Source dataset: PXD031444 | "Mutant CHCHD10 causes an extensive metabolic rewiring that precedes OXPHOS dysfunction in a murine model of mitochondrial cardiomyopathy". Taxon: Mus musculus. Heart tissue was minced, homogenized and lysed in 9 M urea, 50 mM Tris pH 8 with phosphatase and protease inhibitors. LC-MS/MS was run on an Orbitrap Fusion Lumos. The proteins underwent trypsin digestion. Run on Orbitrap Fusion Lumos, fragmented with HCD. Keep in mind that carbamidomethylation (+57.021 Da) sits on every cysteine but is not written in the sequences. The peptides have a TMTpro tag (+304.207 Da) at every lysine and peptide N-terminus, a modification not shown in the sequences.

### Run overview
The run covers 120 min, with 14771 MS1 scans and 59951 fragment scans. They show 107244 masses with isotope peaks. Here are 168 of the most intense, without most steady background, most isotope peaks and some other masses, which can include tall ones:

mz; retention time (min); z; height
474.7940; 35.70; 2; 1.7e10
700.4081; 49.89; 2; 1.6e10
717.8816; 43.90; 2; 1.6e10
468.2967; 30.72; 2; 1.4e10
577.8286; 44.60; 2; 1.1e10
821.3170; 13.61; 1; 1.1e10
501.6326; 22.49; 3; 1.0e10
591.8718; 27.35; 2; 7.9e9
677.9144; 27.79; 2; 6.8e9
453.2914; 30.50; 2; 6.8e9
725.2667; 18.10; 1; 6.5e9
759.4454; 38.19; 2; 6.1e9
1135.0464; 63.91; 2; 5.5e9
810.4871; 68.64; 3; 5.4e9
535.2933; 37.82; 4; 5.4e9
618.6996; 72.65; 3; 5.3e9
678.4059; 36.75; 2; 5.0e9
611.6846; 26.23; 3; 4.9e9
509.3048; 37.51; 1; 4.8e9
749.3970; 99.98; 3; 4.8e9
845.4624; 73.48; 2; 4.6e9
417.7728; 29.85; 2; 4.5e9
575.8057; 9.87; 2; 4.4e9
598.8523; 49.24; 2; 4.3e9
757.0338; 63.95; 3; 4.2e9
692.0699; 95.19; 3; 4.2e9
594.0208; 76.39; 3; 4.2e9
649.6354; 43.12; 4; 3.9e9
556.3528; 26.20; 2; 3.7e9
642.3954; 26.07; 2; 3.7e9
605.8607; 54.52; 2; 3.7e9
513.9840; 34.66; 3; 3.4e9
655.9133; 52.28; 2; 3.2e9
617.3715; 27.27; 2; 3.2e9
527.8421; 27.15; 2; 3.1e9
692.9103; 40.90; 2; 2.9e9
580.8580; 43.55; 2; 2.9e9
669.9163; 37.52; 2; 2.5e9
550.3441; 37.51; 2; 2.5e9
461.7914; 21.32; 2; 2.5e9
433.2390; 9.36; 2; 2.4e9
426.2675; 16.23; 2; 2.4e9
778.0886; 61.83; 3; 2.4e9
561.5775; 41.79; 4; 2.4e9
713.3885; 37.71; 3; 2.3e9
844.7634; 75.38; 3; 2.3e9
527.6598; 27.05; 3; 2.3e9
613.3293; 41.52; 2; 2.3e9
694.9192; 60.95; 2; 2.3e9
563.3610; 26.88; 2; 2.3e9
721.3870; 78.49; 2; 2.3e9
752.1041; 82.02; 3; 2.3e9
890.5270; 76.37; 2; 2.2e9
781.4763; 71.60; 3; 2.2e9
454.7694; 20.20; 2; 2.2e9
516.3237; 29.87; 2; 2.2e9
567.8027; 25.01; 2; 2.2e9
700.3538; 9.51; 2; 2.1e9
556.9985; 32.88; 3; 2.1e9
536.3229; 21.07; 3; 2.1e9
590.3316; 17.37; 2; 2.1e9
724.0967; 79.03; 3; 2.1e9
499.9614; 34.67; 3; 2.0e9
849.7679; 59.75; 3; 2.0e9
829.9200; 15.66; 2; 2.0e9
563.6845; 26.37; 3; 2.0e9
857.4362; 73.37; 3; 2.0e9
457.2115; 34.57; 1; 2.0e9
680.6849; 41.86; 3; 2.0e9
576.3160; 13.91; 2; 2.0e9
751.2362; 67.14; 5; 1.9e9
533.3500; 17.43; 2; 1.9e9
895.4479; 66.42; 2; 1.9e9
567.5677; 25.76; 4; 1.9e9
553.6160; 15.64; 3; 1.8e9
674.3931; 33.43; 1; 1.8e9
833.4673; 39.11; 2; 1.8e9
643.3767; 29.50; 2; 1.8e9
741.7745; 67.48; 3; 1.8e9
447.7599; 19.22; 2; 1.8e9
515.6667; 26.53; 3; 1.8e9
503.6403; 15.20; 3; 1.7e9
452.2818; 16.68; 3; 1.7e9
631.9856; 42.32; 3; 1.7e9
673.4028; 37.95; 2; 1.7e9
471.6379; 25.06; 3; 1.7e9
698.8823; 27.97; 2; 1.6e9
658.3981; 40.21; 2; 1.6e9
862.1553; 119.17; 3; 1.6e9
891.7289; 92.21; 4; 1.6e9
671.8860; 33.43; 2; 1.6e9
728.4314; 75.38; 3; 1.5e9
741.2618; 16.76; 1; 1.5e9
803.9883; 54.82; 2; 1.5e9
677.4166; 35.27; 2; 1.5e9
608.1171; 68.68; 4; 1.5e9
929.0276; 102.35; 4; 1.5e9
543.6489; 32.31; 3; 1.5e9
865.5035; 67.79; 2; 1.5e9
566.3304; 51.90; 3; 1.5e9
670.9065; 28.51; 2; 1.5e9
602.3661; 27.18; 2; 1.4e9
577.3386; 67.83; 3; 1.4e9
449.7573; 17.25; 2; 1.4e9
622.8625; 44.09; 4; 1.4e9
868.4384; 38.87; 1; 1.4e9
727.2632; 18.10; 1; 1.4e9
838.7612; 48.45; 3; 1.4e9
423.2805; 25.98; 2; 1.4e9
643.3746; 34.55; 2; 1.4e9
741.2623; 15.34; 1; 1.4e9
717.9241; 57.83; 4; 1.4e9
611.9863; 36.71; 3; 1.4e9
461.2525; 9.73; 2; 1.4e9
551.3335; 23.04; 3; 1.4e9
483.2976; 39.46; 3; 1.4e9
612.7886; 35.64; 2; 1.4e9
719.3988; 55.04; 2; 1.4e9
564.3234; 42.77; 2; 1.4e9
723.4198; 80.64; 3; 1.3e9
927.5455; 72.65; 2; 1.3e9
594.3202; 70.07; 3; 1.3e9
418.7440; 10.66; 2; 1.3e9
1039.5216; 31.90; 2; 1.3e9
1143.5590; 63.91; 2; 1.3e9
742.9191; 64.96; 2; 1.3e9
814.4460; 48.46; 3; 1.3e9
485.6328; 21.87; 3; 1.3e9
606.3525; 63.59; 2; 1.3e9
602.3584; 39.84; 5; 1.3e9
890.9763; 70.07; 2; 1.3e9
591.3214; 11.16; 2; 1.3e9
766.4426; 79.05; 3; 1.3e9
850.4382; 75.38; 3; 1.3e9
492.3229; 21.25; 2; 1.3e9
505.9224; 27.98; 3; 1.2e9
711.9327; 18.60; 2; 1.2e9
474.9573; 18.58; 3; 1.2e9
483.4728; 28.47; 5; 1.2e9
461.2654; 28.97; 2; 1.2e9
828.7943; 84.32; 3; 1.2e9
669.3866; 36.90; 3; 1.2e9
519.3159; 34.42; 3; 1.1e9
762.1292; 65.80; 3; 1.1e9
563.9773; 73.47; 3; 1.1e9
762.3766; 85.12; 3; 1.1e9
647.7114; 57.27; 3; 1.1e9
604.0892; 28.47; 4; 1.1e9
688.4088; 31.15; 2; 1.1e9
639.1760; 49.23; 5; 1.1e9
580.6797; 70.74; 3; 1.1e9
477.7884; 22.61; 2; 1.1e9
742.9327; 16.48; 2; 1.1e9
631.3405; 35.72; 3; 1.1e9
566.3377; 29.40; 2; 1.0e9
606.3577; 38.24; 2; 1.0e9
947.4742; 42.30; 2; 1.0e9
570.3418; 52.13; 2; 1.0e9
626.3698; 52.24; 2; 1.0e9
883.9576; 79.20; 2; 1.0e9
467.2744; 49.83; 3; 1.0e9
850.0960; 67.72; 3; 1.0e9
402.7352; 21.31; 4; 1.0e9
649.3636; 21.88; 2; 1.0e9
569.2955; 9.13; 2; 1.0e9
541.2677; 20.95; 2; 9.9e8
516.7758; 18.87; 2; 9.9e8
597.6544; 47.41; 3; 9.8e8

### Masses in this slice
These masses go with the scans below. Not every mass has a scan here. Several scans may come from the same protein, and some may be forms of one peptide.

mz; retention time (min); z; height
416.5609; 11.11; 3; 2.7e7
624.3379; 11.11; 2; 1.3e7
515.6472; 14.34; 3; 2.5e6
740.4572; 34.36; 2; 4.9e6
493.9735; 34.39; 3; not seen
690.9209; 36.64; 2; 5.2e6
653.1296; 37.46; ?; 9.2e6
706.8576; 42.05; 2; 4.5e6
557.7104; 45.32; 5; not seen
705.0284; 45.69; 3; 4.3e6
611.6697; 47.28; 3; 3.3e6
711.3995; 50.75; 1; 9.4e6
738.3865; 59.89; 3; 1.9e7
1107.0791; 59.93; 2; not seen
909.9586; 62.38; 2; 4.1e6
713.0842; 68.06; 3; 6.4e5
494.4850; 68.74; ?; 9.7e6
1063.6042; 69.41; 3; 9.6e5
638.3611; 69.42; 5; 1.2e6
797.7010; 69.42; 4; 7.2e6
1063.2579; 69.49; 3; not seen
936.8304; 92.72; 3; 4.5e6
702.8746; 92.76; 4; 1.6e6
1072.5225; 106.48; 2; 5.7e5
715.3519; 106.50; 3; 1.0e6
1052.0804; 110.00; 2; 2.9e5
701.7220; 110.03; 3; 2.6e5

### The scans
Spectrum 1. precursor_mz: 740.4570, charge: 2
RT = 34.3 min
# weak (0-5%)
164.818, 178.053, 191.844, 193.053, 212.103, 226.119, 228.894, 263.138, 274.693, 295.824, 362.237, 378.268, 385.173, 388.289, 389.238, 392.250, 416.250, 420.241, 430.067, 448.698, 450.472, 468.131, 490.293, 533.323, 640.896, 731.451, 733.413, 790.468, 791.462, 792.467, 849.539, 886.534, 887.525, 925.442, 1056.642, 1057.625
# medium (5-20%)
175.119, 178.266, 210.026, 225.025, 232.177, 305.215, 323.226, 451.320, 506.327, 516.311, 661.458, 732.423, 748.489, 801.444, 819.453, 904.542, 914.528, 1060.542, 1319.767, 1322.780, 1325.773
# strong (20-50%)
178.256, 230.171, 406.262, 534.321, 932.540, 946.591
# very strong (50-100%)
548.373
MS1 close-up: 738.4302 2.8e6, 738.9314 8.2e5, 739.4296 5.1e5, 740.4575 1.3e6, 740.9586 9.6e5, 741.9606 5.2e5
Peak identities: 226.119 = internal-QP | 305.215 = cleaved tag | 378.268 = a1 | 406.262 = b1 | 451.320 = y1 | 506.327 = a2 | 516.311 = b2-H2O | 534.321 = b2 | 548.373 = y2 | 661.458 = y3 | 731.451 = parent-H2O^2 | 732.423 = b4 | 748.489 = y4 | 791.462 = a5 | 801.444 = b5-H2O | 819.453 = b5 | 849.539 = y5 | 904.542 = a6 | 914.528 = b6-H2O | 932.540 = b6 | 946.591 = y6 | 1056.642 = y7-H2O | 1057.625 = y7-NH3
Proposed peptide: TQPTSLPK (prob. 0.99)

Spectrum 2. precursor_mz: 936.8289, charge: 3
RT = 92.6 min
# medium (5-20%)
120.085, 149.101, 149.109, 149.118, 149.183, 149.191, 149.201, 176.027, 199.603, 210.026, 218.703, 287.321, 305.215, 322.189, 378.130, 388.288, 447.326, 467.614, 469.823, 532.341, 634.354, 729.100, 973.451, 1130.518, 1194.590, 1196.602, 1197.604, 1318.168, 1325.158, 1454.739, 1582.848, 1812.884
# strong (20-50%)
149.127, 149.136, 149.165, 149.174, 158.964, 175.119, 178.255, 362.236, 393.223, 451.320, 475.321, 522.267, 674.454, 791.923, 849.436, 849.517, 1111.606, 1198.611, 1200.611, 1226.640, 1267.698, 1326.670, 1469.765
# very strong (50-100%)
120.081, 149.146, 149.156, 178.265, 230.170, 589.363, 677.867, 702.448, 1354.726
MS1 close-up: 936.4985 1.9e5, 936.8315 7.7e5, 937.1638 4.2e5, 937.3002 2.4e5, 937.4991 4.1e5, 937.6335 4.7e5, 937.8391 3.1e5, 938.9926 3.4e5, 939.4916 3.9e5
Peak identities: 120.081 = immonium F | 175.119 = y1 | 305.215 = cleaved tag | 322.189 = y2 | 362.236 = b1 | 378.130 = internal-FDD | 393.223 = y3 | 447.326 = a2 | 475.321 = b2 | 522.267 = y4 | 532.341 = b3 | 589.363 = b4 | 634.354 = y8^2 | 674.454 = a5 | 677.867 = y9^2 | 702.448 = b5 | 791.923 = y11^2 | 849.436 = y12^2 | 849.517 = b6 | 1111.606 = b8 | 1226.640 = b9 | 1267.698 = y8 | 1354.726 = y9 | 1454.739 = b11 | 1469.765 = y10 | 1582.848 = y11 | 1812.884 = y13
Proposed peptide: GIGGIFFDDLDSPSKEEAFR (prob. 0.99)

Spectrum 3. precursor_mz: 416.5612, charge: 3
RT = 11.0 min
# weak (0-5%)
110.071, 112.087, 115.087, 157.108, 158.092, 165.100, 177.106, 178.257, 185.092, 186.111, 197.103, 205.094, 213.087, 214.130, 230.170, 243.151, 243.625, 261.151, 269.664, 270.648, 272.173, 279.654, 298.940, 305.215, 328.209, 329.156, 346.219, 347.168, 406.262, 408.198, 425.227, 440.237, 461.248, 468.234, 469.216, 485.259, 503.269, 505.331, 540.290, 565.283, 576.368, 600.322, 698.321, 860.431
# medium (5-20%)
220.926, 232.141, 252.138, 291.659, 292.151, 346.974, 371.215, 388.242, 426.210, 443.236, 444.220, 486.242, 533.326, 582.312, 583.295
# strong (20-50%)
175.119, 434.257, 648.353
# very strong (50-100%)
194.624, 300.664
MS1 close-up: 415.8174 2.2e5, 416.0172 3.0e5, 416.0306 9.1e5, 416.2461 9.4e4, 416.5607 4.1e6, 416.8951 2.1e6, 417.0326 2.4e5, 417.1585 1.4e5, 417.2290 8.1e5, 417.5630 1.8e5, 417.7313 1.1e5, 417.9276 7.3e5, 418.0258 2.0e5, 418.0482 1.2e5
Peak identities: 112.087 = immonium R-NH3 | 157.108 = y1-H2O | 158.092 = y1-NH3 | 175.119 = y1 | 185.092 = internal-DP-CO | 186.111 = y3-NH3^2 | 194.624 = y3^2 | 213.087 = internal-DP | 214.130 = internal-GR | 243.625 = y4-NH3^2 | 252.138 = y4^2 | 291.659 = y5-H2O^2 | 292.151 = y5-NH3^2 | 300.664 = y5^2 | 305.215 = cleaved tag | 329.156 = internal-DGR | 371.215 = y3-NH3 | 388.242 = y3 | 406.262 = a1 | 426.210 = internal-PDGR | 434.257 = b1 | 485.259 = y4-H2O | 486.242 = y4-NH3 | 503.269 = y4 | 505.331 = a2 | 533.326 = b2 | 582.312 = y5-H2O | 583.295 = y5-NH3 | 600.322 = y5 | 648.353 = b3 | 698.321 = y6-NH3 | 860.431 = b5
Proposed peptide: EVDPDGRR (prob. 0.99)

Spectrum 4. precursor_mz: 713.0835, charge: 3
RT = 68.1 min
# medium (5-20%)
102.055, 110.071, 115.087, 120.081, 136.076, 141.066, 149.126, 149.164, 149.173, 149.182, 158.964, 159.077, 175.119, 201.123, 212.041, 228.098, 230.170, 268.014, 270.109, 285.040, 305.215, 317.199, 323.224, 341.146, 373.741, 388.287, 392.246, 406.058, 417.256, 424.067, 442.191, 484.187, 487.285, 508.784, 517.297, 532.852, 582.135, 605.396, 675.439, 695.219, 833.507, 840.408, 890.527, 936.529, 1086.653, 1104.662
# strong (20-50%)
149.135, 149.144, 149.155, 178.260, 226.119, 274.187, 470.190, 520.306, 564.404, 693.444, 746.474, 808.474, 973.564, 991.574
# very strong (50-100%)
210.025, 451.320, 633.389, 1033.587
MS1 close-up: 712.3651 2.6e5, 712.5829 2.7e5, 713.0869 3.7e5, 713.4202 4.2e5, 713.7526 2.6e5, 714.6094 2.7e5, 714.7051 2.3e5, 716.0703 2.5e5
Peak identities: 102.055 = immonium E | 141.066 = internal-GT-H2O | 159.077 = internal-GT | 201.123 = internal-LS | 226.119 = internal-PQ | 305.215 = cleaved tag | 341.146 = internal-PQD | 392.246 = b1 | 451.320 = y1 | 470.190 = internal-PQDE | 508.784 = y6-NH3^2 | 517.297 = y6^2 | 520.306 = b2 | 564.404 = y2 | 605.396 = a3 | 633.389 = b3 | 675.439 = y3-H2O | 693.444 = y3 | 746.474 = b4 | 808.474 = y4 | 833.507 = b5 | 890.527 = b6 | 936.529 = y5 | 973.564 = b7-H2O | 991.574 = b7 | 1033.587 = y6 | 1086.653 = b8-H2O | 1104.662 = b8
Proposed peptide: SQILSGTLPQDELK (prob. 0.99)

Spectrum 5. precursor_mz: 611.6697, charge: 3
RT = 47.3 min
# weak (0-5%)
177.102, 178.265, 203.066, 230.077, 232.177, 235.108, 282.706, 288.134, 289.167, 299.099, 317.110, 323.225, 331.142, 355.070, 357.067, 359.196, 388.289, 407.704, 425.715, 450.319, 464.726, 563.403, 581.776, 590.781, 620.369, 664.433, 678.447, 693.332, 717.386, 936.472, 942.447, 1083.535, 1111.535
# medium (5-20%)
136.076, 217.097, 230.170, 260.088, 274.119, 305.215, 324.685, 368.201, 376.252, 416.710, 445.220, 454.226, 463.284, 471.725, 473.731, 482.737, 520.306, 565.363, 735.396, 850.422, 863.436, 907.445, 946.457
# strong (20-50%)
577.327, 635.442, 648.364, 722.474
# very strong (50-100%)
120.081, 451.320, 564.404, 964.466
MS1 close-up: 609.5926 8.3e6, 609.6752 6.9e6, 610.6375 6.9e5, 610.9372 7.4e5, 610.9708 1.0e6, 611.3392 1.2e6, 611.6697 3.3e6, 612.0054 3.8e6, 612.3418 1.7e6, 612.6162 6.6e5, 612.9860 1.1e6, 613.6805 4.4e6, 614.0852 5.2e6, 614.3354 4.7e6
Peak identities: 120.081 = immonium F | 203.066 = internal-SD | 217.097 = internal-FS-H2O | 230.077 = internal-DGG | 235.108 = internal-FS | 260.088 = internal-SDG | 282.706 = y2^2 | 305.215 = cleaved tag | 317.110 = internal-SDGG | 376.252 = b1 | 451.320 = y1 | 463.284 = b2 | 520.306 = b3 | 564.404 = y2 | 577.327 = b4 | 620.369 = a5 | 635.442 = y3 | 648.364 = b5 | 717.386 = b6-H2O | 722.474 = y4 | 735.396 = b6 | 850.422 = b7 | 907.445 = b8 | 936.472 = a9 | 946.457 = b9-H2O | 964.466 = b9 | 1083.535 = a10 | 1111.535 = b10
Proposed peptide: ASGGASDGGFSAIK (prob. 0.99)

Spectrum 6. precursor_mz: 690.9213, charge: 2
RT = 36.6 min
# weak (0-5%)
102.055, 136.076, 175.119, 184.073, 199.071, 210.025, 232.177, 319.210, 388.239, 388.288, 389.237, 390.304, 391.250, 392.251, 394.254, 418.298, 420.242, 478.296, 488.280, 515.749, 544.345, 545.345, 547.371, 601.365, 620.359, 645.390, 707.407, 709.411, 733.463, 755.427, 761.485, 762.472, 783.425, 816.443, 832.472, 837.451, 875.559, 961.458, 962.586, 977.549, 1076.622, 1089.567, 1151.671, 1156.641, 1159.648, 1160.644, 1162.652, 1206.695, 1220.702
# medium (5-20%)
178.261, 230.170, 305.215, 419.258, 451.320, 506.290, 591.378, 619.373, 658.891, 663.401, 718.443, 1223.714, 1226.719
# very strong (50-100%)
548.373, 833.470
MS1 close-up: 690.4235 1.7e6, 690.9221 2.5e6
Peak identities: 305.215 = cleaved tag | 419.258 = b1 | 451.320 = y1 | 478.296 = a2 | 488.280 = b2-H2O | 506.290 = b2 | 548.373 = y2 | 591.378 = a3 | 601.365 = b3-H2O | 619.373 = b3 | 645.390 = y3-H2O | 663.401 = y3 | 718.443 = b4 | 762.472 = y4 | 816.443 = b5-NH3 | 833.470 = b5 | 875.559 = y5 | 962.586 = y6
Proposed peptide: NSIVDPK (prob. 0.99)

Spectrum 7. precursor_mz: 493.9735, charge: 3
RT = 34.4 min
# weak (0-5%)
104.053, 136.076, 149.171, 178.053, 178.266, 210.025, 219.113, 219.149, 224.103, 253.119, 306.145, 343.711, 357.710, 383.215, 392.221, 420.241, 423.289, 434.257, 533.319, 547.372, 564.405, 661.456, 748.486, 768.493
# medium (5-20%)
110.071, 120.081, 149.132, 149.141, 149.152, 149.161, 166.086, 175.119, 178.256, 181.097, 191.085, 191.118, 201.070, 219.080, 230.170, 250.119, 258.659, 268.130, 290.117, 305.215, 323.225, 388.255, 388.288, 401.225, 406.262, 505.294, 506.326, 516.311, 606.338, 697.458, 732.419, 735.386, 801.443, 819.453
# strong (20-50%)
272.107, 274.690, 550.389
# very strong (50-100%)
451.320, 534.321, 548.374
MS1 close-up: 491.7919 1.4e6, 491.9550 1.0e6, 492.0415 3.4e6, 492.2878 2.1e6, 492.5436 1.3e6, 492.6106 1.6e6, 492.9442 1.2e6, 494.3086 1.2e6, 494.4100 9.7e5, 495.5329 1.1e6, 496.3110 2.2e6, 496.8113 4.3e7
Same neutral mass as scan 1, in a different charge state and at about the same time. The peaks in common include that scan's b1, b2, b4, b5, y1, y2, y3 and y4.
Peak identities: 274.690 = y2^2 | 305.215 = cleaved tag | 406.262 = b1 | 451.320 = y1 | 506.326 = a2 | 516.311 = b2-H2O | 534.321 = b2 | 548.374 = y2 | 661.456 = y3 | 732.419 = b4 | 748.486 = y4 | 801.443 = b5-H2O | 819.453 = b5
Proposed peptide: TQPTSLPK (prob. 0.99)

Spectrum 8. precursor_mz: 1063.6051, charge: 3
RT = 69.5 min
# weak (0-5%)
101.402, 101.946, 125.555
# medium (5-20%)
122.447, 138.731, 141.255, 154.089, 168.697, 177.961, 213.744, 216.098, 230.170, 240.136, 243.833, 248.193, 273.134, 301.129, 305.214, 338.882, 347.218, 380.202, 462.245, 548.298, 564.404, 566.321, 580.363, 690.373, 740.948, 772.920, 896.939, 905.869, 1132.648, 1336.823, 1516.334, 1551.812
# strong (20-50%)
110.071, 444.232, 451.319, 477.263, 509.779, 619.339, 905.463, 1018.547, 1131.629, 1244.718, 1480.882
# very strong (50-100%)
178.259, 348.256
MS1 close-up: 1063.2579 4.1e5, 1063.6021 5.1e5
Peak identities: 110.071 = immonium H | 305.214 = cleaved tag | 451.319 = y1 | 477.263 = b2 | 548.298 = b3 | 580.363 = y2 | 619.339 = b4 | 690.373 = b5 | 740.948 = y7^2 | 772.920 = b12^2 | 905.463 = b7 | 1018.547 = b8 | 1131.629 = b9 | 1244.718 = b10 | 1480.882 = y7
Proposed peptide: GDAAASQLILYHYPELKEEK with an M+1 precursor (prob. 0.99)

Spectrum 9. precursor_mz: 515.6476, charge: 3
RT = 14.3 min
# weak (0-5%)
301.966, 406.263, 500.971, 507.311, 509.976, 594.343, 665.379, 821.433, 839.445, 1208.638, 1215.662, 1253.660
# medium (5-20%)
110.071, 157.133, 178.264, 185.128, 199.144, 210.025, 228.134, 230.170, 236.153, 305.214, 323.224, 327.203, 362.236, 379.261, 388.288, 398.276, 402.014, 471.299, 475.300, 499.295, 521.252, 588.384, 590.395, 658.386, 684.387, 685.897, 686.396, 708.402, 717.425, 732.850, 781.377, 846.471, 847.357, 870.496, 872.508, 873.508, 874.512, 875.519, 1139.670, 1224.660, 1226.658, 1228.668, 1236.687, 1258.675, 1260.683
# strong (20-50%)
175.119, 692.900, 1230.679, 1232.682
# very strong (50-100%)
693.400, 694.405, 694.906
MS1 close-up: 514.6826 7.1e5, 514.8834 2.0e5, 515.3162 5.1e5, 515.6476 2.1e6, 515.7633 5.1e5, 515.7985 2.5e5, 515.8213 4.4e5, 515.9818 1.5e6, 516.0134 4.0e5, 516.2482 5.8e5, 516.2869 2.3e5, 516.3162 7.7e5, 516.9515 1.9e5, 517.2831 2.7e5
Peak identities: 175.119 = y1 | 305.214 = cleaved tag | 406.263 = b1 | 507.311 = b2 | 509.976 = parent-NH3^3 | 590.395 = y2-NH3 | 594.343 = b3 | 665.379 = b4 | 821.433 = b6-H2O | 839.445 = b6 | 1139.670 = y8
Proposed peptide: TTSASSVKR (prob. 0.90)

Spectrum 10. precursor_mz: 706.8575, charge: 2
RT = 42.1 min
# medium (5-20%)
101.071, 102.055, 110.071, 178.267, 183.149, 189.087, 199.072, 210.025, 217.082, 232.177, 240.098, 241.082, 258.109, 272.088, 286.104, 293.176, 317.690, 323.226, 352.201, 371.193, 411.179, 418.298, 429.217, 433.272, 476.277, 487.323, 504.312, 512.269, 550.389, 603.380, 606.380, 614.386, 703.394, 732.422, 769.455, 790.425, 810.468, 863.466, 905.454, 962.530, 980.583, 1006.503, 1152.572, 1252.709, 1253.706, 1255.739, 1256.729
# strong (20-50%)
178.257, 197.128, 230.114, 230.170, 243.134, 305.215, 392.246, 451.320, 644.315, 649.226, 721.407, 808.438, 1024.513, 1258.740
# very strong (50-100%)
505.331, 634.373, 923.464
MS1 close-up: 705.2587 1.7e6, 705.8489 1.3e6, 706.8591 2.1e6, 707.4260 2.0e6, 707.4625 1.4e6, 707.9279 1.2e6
Peak identities: 101.071 = immonium Q | 102.055 = immonium E | 189.087 = internal-ES-CO | 199.072 = internal-ES-H2O | 217.082 = internal-ES | 230.114 = internal-TQ | 240.098 = internal-QE-H2O | 243.134 = y2-H2O | 258.109 = internal-QE | 305.215 = cleaved tag | 371.193 = y3-H2O | 392.246 = b1 | 487.323 = b2-H2O | 505.331 = b2 | 606.380 = a3 | 634.373 = b3 | 703.394 = b4-H2O | 721.407 = b4 | 790.425 = b5-H2O | 808.438 = b5 | 905.454 = b6-H2O | 923.464 = b6 | 1006.503 = b7-H2O | 1024.513 = b7 | 1152.572 = b8
Proposed peptide: SIESSDTQEL (prob. 0.99)
Likely interfering peptide: AQVMEVK (2+), giving 451.320 = y1 | 504.312 = b2 | 550.389 = y2 | 603.380 = b3 | 810.468 = y4 | 863.466 = b5 | 962.530 = b6

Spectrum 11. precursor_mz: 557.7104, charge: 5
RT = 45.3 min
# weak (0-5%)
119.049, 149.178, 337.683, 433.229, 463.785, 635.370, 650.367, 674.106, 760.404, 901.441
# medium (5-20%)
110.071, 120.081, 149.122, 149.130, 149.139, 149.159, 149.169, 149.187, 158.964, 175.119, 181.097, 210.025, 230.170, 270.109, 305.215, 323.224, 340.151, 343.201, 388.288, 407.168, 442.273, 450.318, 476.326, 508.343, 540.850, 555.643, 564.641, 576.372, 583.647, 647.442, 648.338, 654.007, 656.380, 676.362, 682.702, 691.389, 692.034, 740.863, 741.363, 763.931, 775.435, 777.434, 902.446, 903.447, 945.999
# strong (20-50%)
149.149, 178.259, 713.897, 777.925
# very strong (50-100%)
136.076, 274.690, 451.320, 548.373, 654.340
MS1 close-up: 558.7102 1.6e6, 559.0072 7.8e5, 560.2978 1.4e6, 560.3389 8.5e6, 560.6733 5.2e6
Peak identities: 110.071 = immonium H | 136.076 = immonium Y | 270.109 = internal-GPD | 274.690 = y2^2 | 305.215 = cleaved tag | 407.168 = internal-HGPD | 451.320 = y1 | 476.326 = b3^2 | 540.850 = b4^2 | 548.373 = y2 | 564.641 = b9^3 | 576.372 = b5^2 | 583.647 = b10^3 | 654.340 = b12^3 | 656.380 = b6^2 | 692.034 = b13^3 | 713.897 = b7^2 | 777.925 = b8^2
Proposed peptide: TLKEACDQHGPDIYPK (prob. 0.99)

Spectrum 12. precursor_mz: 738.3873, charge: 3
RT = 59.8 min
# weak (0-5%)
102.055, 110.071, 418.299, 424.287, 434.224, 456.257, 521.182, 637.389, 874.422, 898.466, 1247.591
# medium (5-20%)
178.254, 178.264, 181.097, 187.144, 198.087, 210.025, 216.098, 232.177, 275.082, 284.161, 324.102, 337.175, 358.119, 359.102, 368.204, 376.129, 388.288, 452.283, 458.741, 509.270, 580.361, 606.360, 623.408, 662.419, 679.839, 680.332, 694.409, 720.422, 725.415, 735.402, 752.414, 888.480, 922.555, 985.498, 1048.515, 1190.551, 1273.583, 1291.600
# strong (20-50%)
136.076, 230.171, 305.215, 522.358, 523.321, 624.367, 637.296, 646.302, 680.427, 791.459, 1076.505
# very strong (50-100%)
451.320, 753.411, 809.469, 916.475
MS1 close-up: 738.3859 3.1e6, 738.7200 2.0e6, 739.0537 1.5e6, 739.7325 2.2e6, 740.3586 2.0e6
Peak identities: 102.055 = immonium E | 136.076 = immonium Y | 198.087 = internal-NT-H2O | 216.098 = internal-NT | 275.082 = internal-CN | 305.215 = cleaved tag | 324.102 = internal-YC | 358.119 = internal-CNT-H2O | 376.129 = internal-CNT | 424.287 = a1 | 451.320 = y1 | 452.283 = b1 | 522.358 = y2 | 523.321 = b2 | 606.360 = b3-H2O | 623.408 = y3 | 624.367 = b3 | 662.419 = y4-H2O | 680.427 = y4 | 725.415 = a4 | 735.402 = b4-H2O | 753.411 = b4 | 791.459 = y5-H2O | 809.469 = y5 | 888.480 = a5 | 898.466 = b5-H2O | 916.475 = b5 | 922.555 = y6 | 1048.515 = a6 | 1076.505 = b6 | 1190.551 = b7 | 1273.583 = b8-H2O | 1291.600 = b8
Proposed peptide: FATEYCNTIEGTAK (prob. 0.99)

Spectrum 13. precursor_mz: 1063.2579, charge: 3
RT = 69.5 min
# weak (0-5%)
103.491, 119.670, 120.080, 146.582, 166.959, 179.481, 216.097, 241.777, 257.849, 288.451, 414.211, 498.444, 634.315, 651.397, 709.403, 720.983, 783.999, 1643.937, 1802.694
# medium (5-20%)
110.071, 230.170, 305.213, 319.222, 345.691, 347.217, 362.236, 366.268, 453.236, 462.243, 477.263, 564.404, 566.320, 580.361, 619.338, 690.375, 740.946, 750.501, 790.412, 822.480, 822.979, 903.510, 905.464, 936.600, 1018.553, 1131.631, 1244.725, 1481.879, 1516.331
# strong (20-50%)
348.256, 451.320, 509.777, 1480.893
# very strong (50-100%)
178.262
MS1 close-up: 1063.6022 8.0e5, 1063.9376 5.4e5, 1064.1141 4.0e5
Peak identities: 110.071 = immonium H | 305.213 = cleaved tag | 362.236 = b1 | 414.211 = internal-LYH | 451.320 = y1 | 477.263 = b2 | 580.361 = y2 | 619.338 = b4 | 690.375 = b5 | 709.403 = y3 | 740.946 = y7^2 | 822.480 = y8^2 | 822.979 = y8^2 13C | 905.464 = b7 | 1018.553 = b8 | 1131.631 = b9 | 1244.725 = b10 | 1480.893 = y7 | 1643.937 = y8
Proposed peptide: GDAAASQLILYHYPELKEEK (prob. 0.90)

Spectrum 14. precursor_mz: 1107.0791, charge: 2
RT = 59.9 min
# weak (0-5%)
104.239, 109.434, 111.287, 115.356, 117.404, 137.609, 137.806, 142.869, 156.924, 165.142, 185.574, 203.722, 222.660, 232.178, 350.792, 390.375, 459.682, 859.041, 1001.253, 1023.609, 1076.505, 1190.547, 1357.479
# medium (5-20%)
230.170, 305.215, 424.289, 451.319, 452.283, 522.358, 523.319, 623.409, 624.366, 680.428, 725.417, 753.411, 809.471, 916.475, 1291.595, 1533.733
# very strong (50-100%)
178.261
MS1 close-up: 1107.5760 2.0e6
Same neutral mass as scan 12, in a different charge state and at about the same time. Shared peaks include scan 12's b6, b7, b8, y1, y2, y3, y4 and y5.
Peak identities: 305.215 = cleaved tag | 424.289 = a1 | 451.319 = y1 | 452.283 = b1 | 522.358 = y2 | 523.319 = b2 | 623.409 = y3 | 624.366 = b3 | 680.428 = y4 | 725.417 = a4 | 753.411 = b4 | 809.471 = y5 | 916.475 = b5 | 1023.609 = y7 | 1076.505 = b6 | 1190.547 = b7 | 1291.595 = b8 | 1533.733 = b10
Proposed peptide: FATEYCNTIEGTAK (prob. 0.99)

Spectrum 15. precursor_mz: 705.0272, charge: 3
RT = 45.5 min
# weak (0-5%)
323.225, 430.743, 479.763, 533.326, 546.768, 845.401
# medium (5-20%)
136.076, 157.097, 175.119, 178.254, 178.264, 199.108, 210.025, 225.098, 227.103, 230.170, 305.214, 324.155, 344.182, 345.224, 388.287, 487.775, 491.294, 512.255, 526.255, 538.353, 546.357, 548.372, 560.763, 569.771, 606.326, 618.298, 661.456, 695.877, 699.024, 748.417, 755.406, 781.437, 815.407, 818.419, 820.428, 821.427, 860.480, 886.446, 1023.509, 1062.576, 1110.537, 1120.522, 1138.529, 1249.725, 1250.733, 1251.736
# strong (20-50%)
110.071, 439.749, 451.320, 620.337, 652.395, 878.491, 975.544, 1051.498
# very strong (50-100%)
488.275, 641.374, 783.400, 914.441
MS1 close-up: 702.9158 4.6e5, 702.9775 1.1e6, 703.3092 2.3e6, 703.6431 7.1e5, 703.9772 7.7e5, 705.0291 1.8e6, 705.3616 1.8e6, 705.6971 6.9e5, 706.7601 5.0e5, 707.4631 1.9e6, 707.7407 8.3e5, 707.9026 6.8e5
Peak identities: 110.071 = immonium H | 136.076 = immonium Y | 199.108 = internal-PE-CO | 225.098 = internal-HS | 227.103 = internal-PE | 305.214 = cleaved tag | 324.155 = internal-PPE | 430.743 = y5-H2O^2 | 439.749 = y5^2 | 451.320 = y1 | 479.763 = y6-NH3^2 | 488.275 = y6^2 | 491.294 = b1 | 526.255 = b5^2 | 538.353 = y2 | 560.763 = b6-H2O^2 | 569.771 = b6^2 | 618.298 = b7^2 | 620.337 = b2 | 652.395 = y3 | 699.024 = parent-H2O^3 | 755.406 = a3 | 781.437 = y4 | 783.400 = b3 | 860.480 = y5-H2O | 878.491 = y5 | 886.446 = a4 | 914.441 = b4 | 975.544 = y6 | 1023.509 = a5 | 1051.498 = b5 | 1062.576 = y7 | 1110.537 = a6 | 1120.522 = b6-H2O | 1138.529 = b6
Proposed peptide: WEYMHSPPENSK (prob. 0.99)

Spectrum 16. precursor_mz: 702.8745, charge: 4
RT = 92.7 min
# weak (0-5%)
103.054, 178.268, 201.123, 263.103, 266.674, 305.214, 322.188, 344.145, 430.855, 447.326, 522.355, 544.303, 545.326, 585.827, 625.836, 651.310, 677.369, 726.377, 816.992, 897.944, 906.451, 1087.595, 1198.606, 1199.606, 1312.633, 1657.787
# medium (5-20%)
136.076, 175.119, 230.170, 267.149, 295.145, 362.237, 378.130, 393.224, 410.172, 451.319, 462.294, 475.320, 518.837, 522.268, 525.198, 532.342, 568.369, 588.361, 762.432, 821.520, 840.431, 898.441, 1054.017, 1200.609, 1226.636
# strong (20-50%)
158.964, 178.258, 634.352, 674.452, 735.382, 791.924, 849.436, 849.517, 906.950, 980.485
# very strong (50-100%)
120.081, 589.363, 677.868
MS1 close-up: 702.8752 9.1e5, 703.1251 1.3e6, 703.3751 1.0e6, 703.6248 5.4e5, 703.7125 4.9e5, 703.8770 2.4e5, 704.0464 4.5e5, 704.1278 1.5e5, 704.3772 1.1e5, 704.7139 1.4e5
Same neutral mass as scan 2, at another charge and at about the same time. Shared peaks include that scan's y1, y2, y3, y4, y8^2, y9^2, y11^2 and y12^2.
Peak identities: 120.081 = immonium F | 175.119 = y1 | 263.103 = internal-FD | 267.149 = internal-FF-CO | 295.145 = internal-FF | 305.214 = cleaved tag | 322.188 = y2 | 344.145 = internal-DDL | 362.237 = b1 | 378.130 = internal-FDD | 393.224 = y3 | 410.172 = internal-FFD | 447.326 = a2 | 475.320 = b2 | 522.268 = y4 | 525.198 = internal-FFDD | 532.342 = b3 | 585.827 = y7^2 | 589.363 = b4 | 625.836 = y8-NH3^2 | 634.352 = y8^2 | 651.310 = y5 | 677.868 = y9^2 | 726.377 = y10-H2O^2 | 735.382 = y10^2 | 762.432 = internal-KEEA | 791.924 = y11^2 | 821.520 = a6 | 840.431 = y12-H2O^2 | 849.436 = y12^2 | 849.517 = b6 | 897.944 = y13-H2O^2 | 898.441 = y13-NH3^2 | 906.950 = y13^2 | 980.485 = y14^2 | 1054.017 = y15^2 | 1226.636 = b9
Proposed peptide: GIGGIFFDDLDSPSKEEAFR (prob. 0.99)

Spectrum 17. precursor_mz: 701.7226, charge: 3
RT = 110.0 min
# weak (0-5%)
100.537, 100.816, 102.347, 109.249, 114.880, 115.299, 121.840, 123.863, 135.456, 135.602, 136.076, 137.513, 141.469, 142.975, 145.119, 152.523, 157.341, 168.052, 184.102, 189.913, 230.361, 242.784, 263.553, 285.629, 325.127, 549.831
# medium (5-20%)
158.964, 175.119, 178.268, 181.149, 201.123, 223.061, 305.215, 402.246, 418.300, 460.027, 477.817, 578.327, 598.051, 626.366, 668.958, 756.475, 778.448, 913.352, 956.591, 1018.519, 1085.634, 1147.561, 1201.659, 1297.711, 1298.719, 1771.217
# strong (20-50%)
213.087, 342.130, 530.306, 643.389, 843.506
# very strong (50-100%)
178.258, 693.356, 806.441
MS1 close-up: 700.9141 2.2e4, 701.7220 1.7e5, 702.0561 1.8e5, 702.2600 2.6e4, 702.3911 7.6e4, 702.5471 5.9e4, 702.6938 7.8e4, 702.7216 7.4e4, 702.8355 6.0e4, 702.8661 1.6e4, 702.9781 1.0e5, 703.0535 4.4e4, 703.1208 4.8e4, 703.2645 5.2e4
Peak identities: 175.119 = y1 | 201.123 = internal-LS | 213.087 = internal-PD | 305.215 = cleaved tag | 342.130 = internal-PDE | 402.246 = y3 | 418.300 = b1 | 530.306 = y4 | 578.327 = b2 | 626.366 = y5-NH3 | 643.389 = y5 | 693.356 = b3 | 756.475 = y6 | 778.448 = a4 | 806.441 = b4 | 843.506 = y7 | 956.591 = y8 | 1018.519 = b6 | 1085.634 = y9 | 1147.561 = b7 | 1297.711 = y11 | 1298.719 = y11 13C
Proposed peptide: LCDLPDELSLLQNLR (prob. 0.99)

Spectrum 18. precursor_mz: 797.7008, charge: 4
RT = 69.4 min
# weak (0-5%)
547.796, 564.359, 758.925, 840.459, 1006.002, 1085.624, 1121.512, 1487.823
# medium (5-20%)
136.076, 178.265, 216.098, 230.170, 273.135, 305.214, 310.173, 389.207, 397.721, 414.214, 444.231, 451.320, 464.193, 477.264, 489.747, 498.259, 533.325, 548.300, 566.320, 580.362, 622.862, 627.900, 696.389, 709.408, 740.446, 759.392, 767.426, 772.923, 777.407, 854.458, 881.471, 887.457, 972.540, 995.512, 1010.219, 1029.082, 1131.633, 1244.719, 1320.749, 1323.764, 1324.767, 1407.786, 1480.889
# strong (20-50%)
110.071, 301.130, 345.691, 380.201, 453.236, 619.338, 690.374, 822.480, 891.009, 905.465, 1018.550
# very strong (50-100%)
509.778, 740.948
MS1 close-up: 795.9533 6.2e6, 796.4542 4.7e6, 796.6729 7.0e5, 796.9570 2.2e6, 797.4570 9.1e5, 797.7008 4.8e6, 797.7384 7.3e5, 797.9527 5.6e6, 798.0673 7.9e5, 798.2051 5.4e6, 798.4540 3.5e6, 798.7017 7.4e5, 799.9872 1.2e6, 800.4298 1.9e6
The same neutral mass as scan 13, in a different charge state and at about the same time. The peaks in common include that scan's b9, b10, y1, y2, y3, y7, y7^2 and y8^2.
Peak identities: 110.071 = immonium H | 136.076 = immonium Y | 216.098 = internal-SQ | 273.135 = internal-YH-CO | 301.130 = internal-YH | 305.214 = cleaved tag | 414.214 = internal-LYH | 451.320 = y1 | 464.193 = internal-YHY | 477.264 = b2 | 548.300 = b3 | 580.362 = y2 | 619.338 = b4 | 627.900 = y5^2 | 690.374 = b5 | 709.408 = y3 | 740.948 = y7^2 | 759.392 = b6-H2O | 772.923 = b12^2 | 777.407 = b6 | 822.480 = y8^2 | 854.458 = b13^2 | 887.457 = b7-H2O | 891.009 = y9^2 | 905.465 = b7 | 972.540 = y10^2 | 1018.550 = b8 | 1029.082 = y11^2 | 1085.624 = y12^2 | 1131.633 = b9 | 1244.719 = b10 | 1320.749 = y17^2 | 1407.786 = b11 | 1480.889 = y7
Proposed peptide: GDAAASQLILYHYPELKEEK (prob. 0.99)

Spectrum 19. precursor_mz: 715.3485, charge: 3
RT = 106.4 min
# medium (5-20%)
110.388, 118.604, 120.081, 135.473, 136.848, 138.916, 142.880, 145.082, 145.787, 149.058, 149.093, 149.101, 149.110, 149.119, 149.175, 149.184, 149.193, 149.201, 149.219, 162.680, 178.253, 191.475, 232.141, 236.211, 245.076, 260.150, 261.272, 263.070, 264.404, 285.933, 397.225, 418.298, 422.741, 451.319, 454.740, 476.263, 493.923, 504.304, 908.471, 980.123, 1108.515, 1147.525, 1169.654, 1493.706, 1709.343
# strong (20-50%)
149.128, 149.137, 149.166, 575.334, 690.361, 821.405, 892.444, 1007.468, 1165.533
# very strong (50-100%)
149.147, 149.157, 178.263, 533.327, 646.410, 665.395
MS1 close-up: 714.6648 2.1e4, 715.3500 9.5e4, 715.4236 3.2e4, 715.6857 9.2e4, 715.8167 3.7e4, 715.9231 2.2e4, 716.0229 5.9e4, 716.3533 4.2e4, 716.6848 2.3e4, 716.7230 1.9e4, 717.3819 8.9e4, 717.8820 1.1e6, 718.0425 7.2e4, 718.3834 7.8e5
Peak identities: 232.141 = y2 | 418.298 = b1 | 476.263 = y4 | 533.327 = b2 | 575.334 = y5 | 646.410 = b3 | 690.361 = y6 | 821.405 = y7 | 892.444 = y8 | 908.471 = b5 | 1007.468 = y9 | 1108.515 = y10 | 1147.525 = y11-H2O | 1165.533 = y11
Proposed peptide: LDLM[Oxidation]DAGTDAMDVLMGR (prob. 0.99)

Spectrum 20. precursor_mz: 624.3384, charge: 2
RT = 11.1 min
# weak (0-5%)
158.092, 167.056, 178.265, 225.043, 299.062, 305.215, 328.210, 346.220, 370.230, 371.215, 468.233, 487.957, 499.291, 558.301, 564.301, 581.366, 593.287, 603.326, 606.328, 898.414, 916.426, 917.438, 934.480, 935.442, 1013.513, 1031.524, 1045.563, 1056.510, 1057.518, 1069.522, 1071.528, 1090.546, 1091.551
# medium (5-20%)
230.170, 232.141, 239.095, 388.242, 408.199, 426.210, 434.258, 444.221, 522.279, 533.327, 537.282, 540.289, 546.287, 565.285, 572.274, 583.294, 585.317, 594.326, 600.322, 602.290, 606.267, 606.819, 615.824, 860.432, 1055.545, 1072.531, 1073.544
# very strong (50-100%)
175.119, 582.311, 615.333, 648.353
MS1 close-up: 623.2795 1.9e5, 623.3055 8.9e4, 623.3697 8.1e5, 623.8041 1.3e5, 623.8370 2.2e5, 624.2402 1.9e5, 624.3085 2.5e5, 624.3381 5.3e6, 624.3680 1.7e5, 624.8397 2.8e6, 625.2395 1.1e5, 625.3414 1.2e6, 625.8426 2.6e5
The same neutral mass as scan 3, at another charge and at about the same time. Recurring here: that scan's b1, b2, b3, b5, y1, y3 and y5.
Peak identities: 158.092 = y1-NH3 | 175.119 = y1 | 305.215 = cleaved tag | 370.230 = y3-H2O | 371.215 = y3-NH3 | 388.242 = y3 | 426.210 = internal-PDGR | 434.258 = b1 | 533.327 = b2 | 537.282 = b7^2 | 582.311 = y5-H2O | 583.294 = y5-NH3 | 600.322 = y5 | 615.333 = parent-H2O^2 | 615.824 = parent-NH3^2 | 648.353 = b3 | 860.432 = b5 | 1055.545 = b7-H2O
Proposed peptide: EVDPDGRR (prob. 0.98)

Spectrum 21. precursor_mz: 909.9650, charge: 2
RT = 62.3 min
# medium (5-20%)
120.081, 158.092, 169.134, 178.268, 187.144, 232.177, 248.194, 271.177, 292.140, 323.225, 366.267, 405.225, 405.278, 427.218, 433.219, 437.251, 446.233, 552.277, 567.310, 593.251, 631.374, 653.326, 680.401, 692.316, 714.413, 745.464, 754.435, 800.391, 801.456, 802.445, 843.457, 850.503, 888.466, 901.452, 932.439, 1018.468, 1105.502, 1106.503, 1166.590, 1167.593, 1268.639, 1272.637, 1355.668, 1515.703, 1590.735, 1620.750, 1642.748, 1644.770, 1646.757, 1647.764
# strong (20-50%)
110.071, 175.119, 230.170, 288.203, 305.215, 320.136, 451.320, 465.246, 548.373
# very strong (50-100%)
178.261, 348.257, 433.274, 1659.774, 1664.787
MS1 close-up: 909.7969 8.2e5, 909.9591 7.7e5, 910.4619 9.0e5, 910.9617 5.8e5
Peak identities: 120.081 = immonium F | 158.092 = y1-NH3 | 175.119 = y1 | 271.177 = y2-NH3 | 288.203 = y2 | 305.215 = cleaved tag | 427.218 = internal-PVTE | 437.251 = a1 | 465.246 = b1 | 552.277 = b2 | 653.326 = b3 | 714.413 = y6 | 800.391 = b4 | 801.456 = y7 | 901.452 = parent-NH3^2 | 1018.468 = b6 | 1105.502 = b7 | 1106.503 = b7 13C | 1166.590 = y10 | 1167.593 = y10 13C
Proposed peptide: CSTFMSSPVTELR (prob. 0.90)

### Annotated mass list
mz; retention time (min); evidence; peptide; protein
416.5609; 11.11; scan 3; EVDPDGRR; Dnm1l
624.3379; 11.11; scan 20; EVDPDGRR; Dnm1l
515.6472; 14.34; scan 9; TTSASSVKR; Map4
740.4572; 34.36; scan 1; TQPTSLPK; Map4
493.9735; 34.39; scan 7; TQPTSLPK; Map4
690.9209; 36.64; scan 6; NSIVDPK; Plcd1
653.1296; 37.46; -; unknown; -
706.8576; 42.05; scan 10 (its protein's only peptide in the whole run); SIESSDTQEL; Ppp1r12b (rests on one peptide)
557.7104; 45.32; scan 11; TLKEACDQHGPDIYPK; Cpox
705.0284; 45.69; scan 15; WEYMHSPPENSK; Cpox
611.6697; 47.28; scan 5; ASGGASDGGFSAIK; Prodh
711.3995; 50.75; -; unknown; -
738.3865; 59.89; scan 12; FATEYCNTIEGTAK; Dnm1l
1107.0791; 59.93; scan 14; FATEYCNTIEGTAK; Dnm1l
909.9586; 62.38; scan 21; CSTFMSSPVTELR; Cpox
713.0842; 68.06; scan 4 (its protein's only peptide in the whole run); SQILSGTLPQDELK; Dock1 (rests on one peptide)
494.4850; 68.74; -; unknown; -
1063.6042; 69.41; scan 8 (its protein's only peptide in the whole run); GDAAASQLILYHYPELKEEK with an M+1 precursor; Atpaf1 (rests on one peptide)
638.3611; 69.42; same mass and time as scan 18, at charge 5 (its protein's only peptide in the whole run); GDAAASQLILYHYPELKEEK; Atpaf1 (rests on one peptide)
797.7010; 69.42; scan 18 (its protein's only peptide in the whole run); GDAAASQLILYHYPELKEEK; Atpaf1 (rests on one peptide)
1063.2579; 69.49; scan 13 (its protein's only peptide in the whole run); GDAAASQLILYHYPELKEEK; Atpaf1 (rests on one peptide)
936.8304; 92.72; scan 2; GIGGIFFDDLDSPSKEEAFR; Cpox
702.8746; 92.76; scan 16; GIGGIFFDDLDSPSKEEAFR; Cpox
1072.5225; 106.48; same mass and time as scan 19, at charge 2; LDLM[Oxidation]DAGTDAMDVLMGR; Dnm1l
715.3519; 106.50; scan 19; LDLM[Oxidation]DAGTDAMDVLMGR; Dnm1l
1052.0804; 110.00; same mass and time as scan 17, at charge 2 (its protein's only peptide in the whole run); LCDLPDELSLLQNLR; Lrrc10 (rests on one peptide)
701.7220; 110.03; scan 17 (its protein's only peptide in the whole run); LCDLPDELSLLQNLR; Lrrc10 (rests on one peptide)

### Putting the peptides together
- Scans 1, 7 and 9: 2 peptides of Microtubule-associated protein 4 (Map4, P27546). These scans cover residues 690-697 and 836-844 of its 1125 residues.
- Scans 2, 11, 15, 16 and 21: 4 peptides of Oxygen-dependent coproporphyrinogen-III oxidase, mitochondrial (Cpox, P36552). These scans cover residues 116-128, 288-303, 322-341 and 416-427 of its 443 residues.
- Scans 3, 12, 14, 19 and 20: 3 peptides of Dynamin-1-like protein (Dnm1l, Q8K1M6). These scans cover residues 202-209, 217-233 and 340-353 of its 736 residues.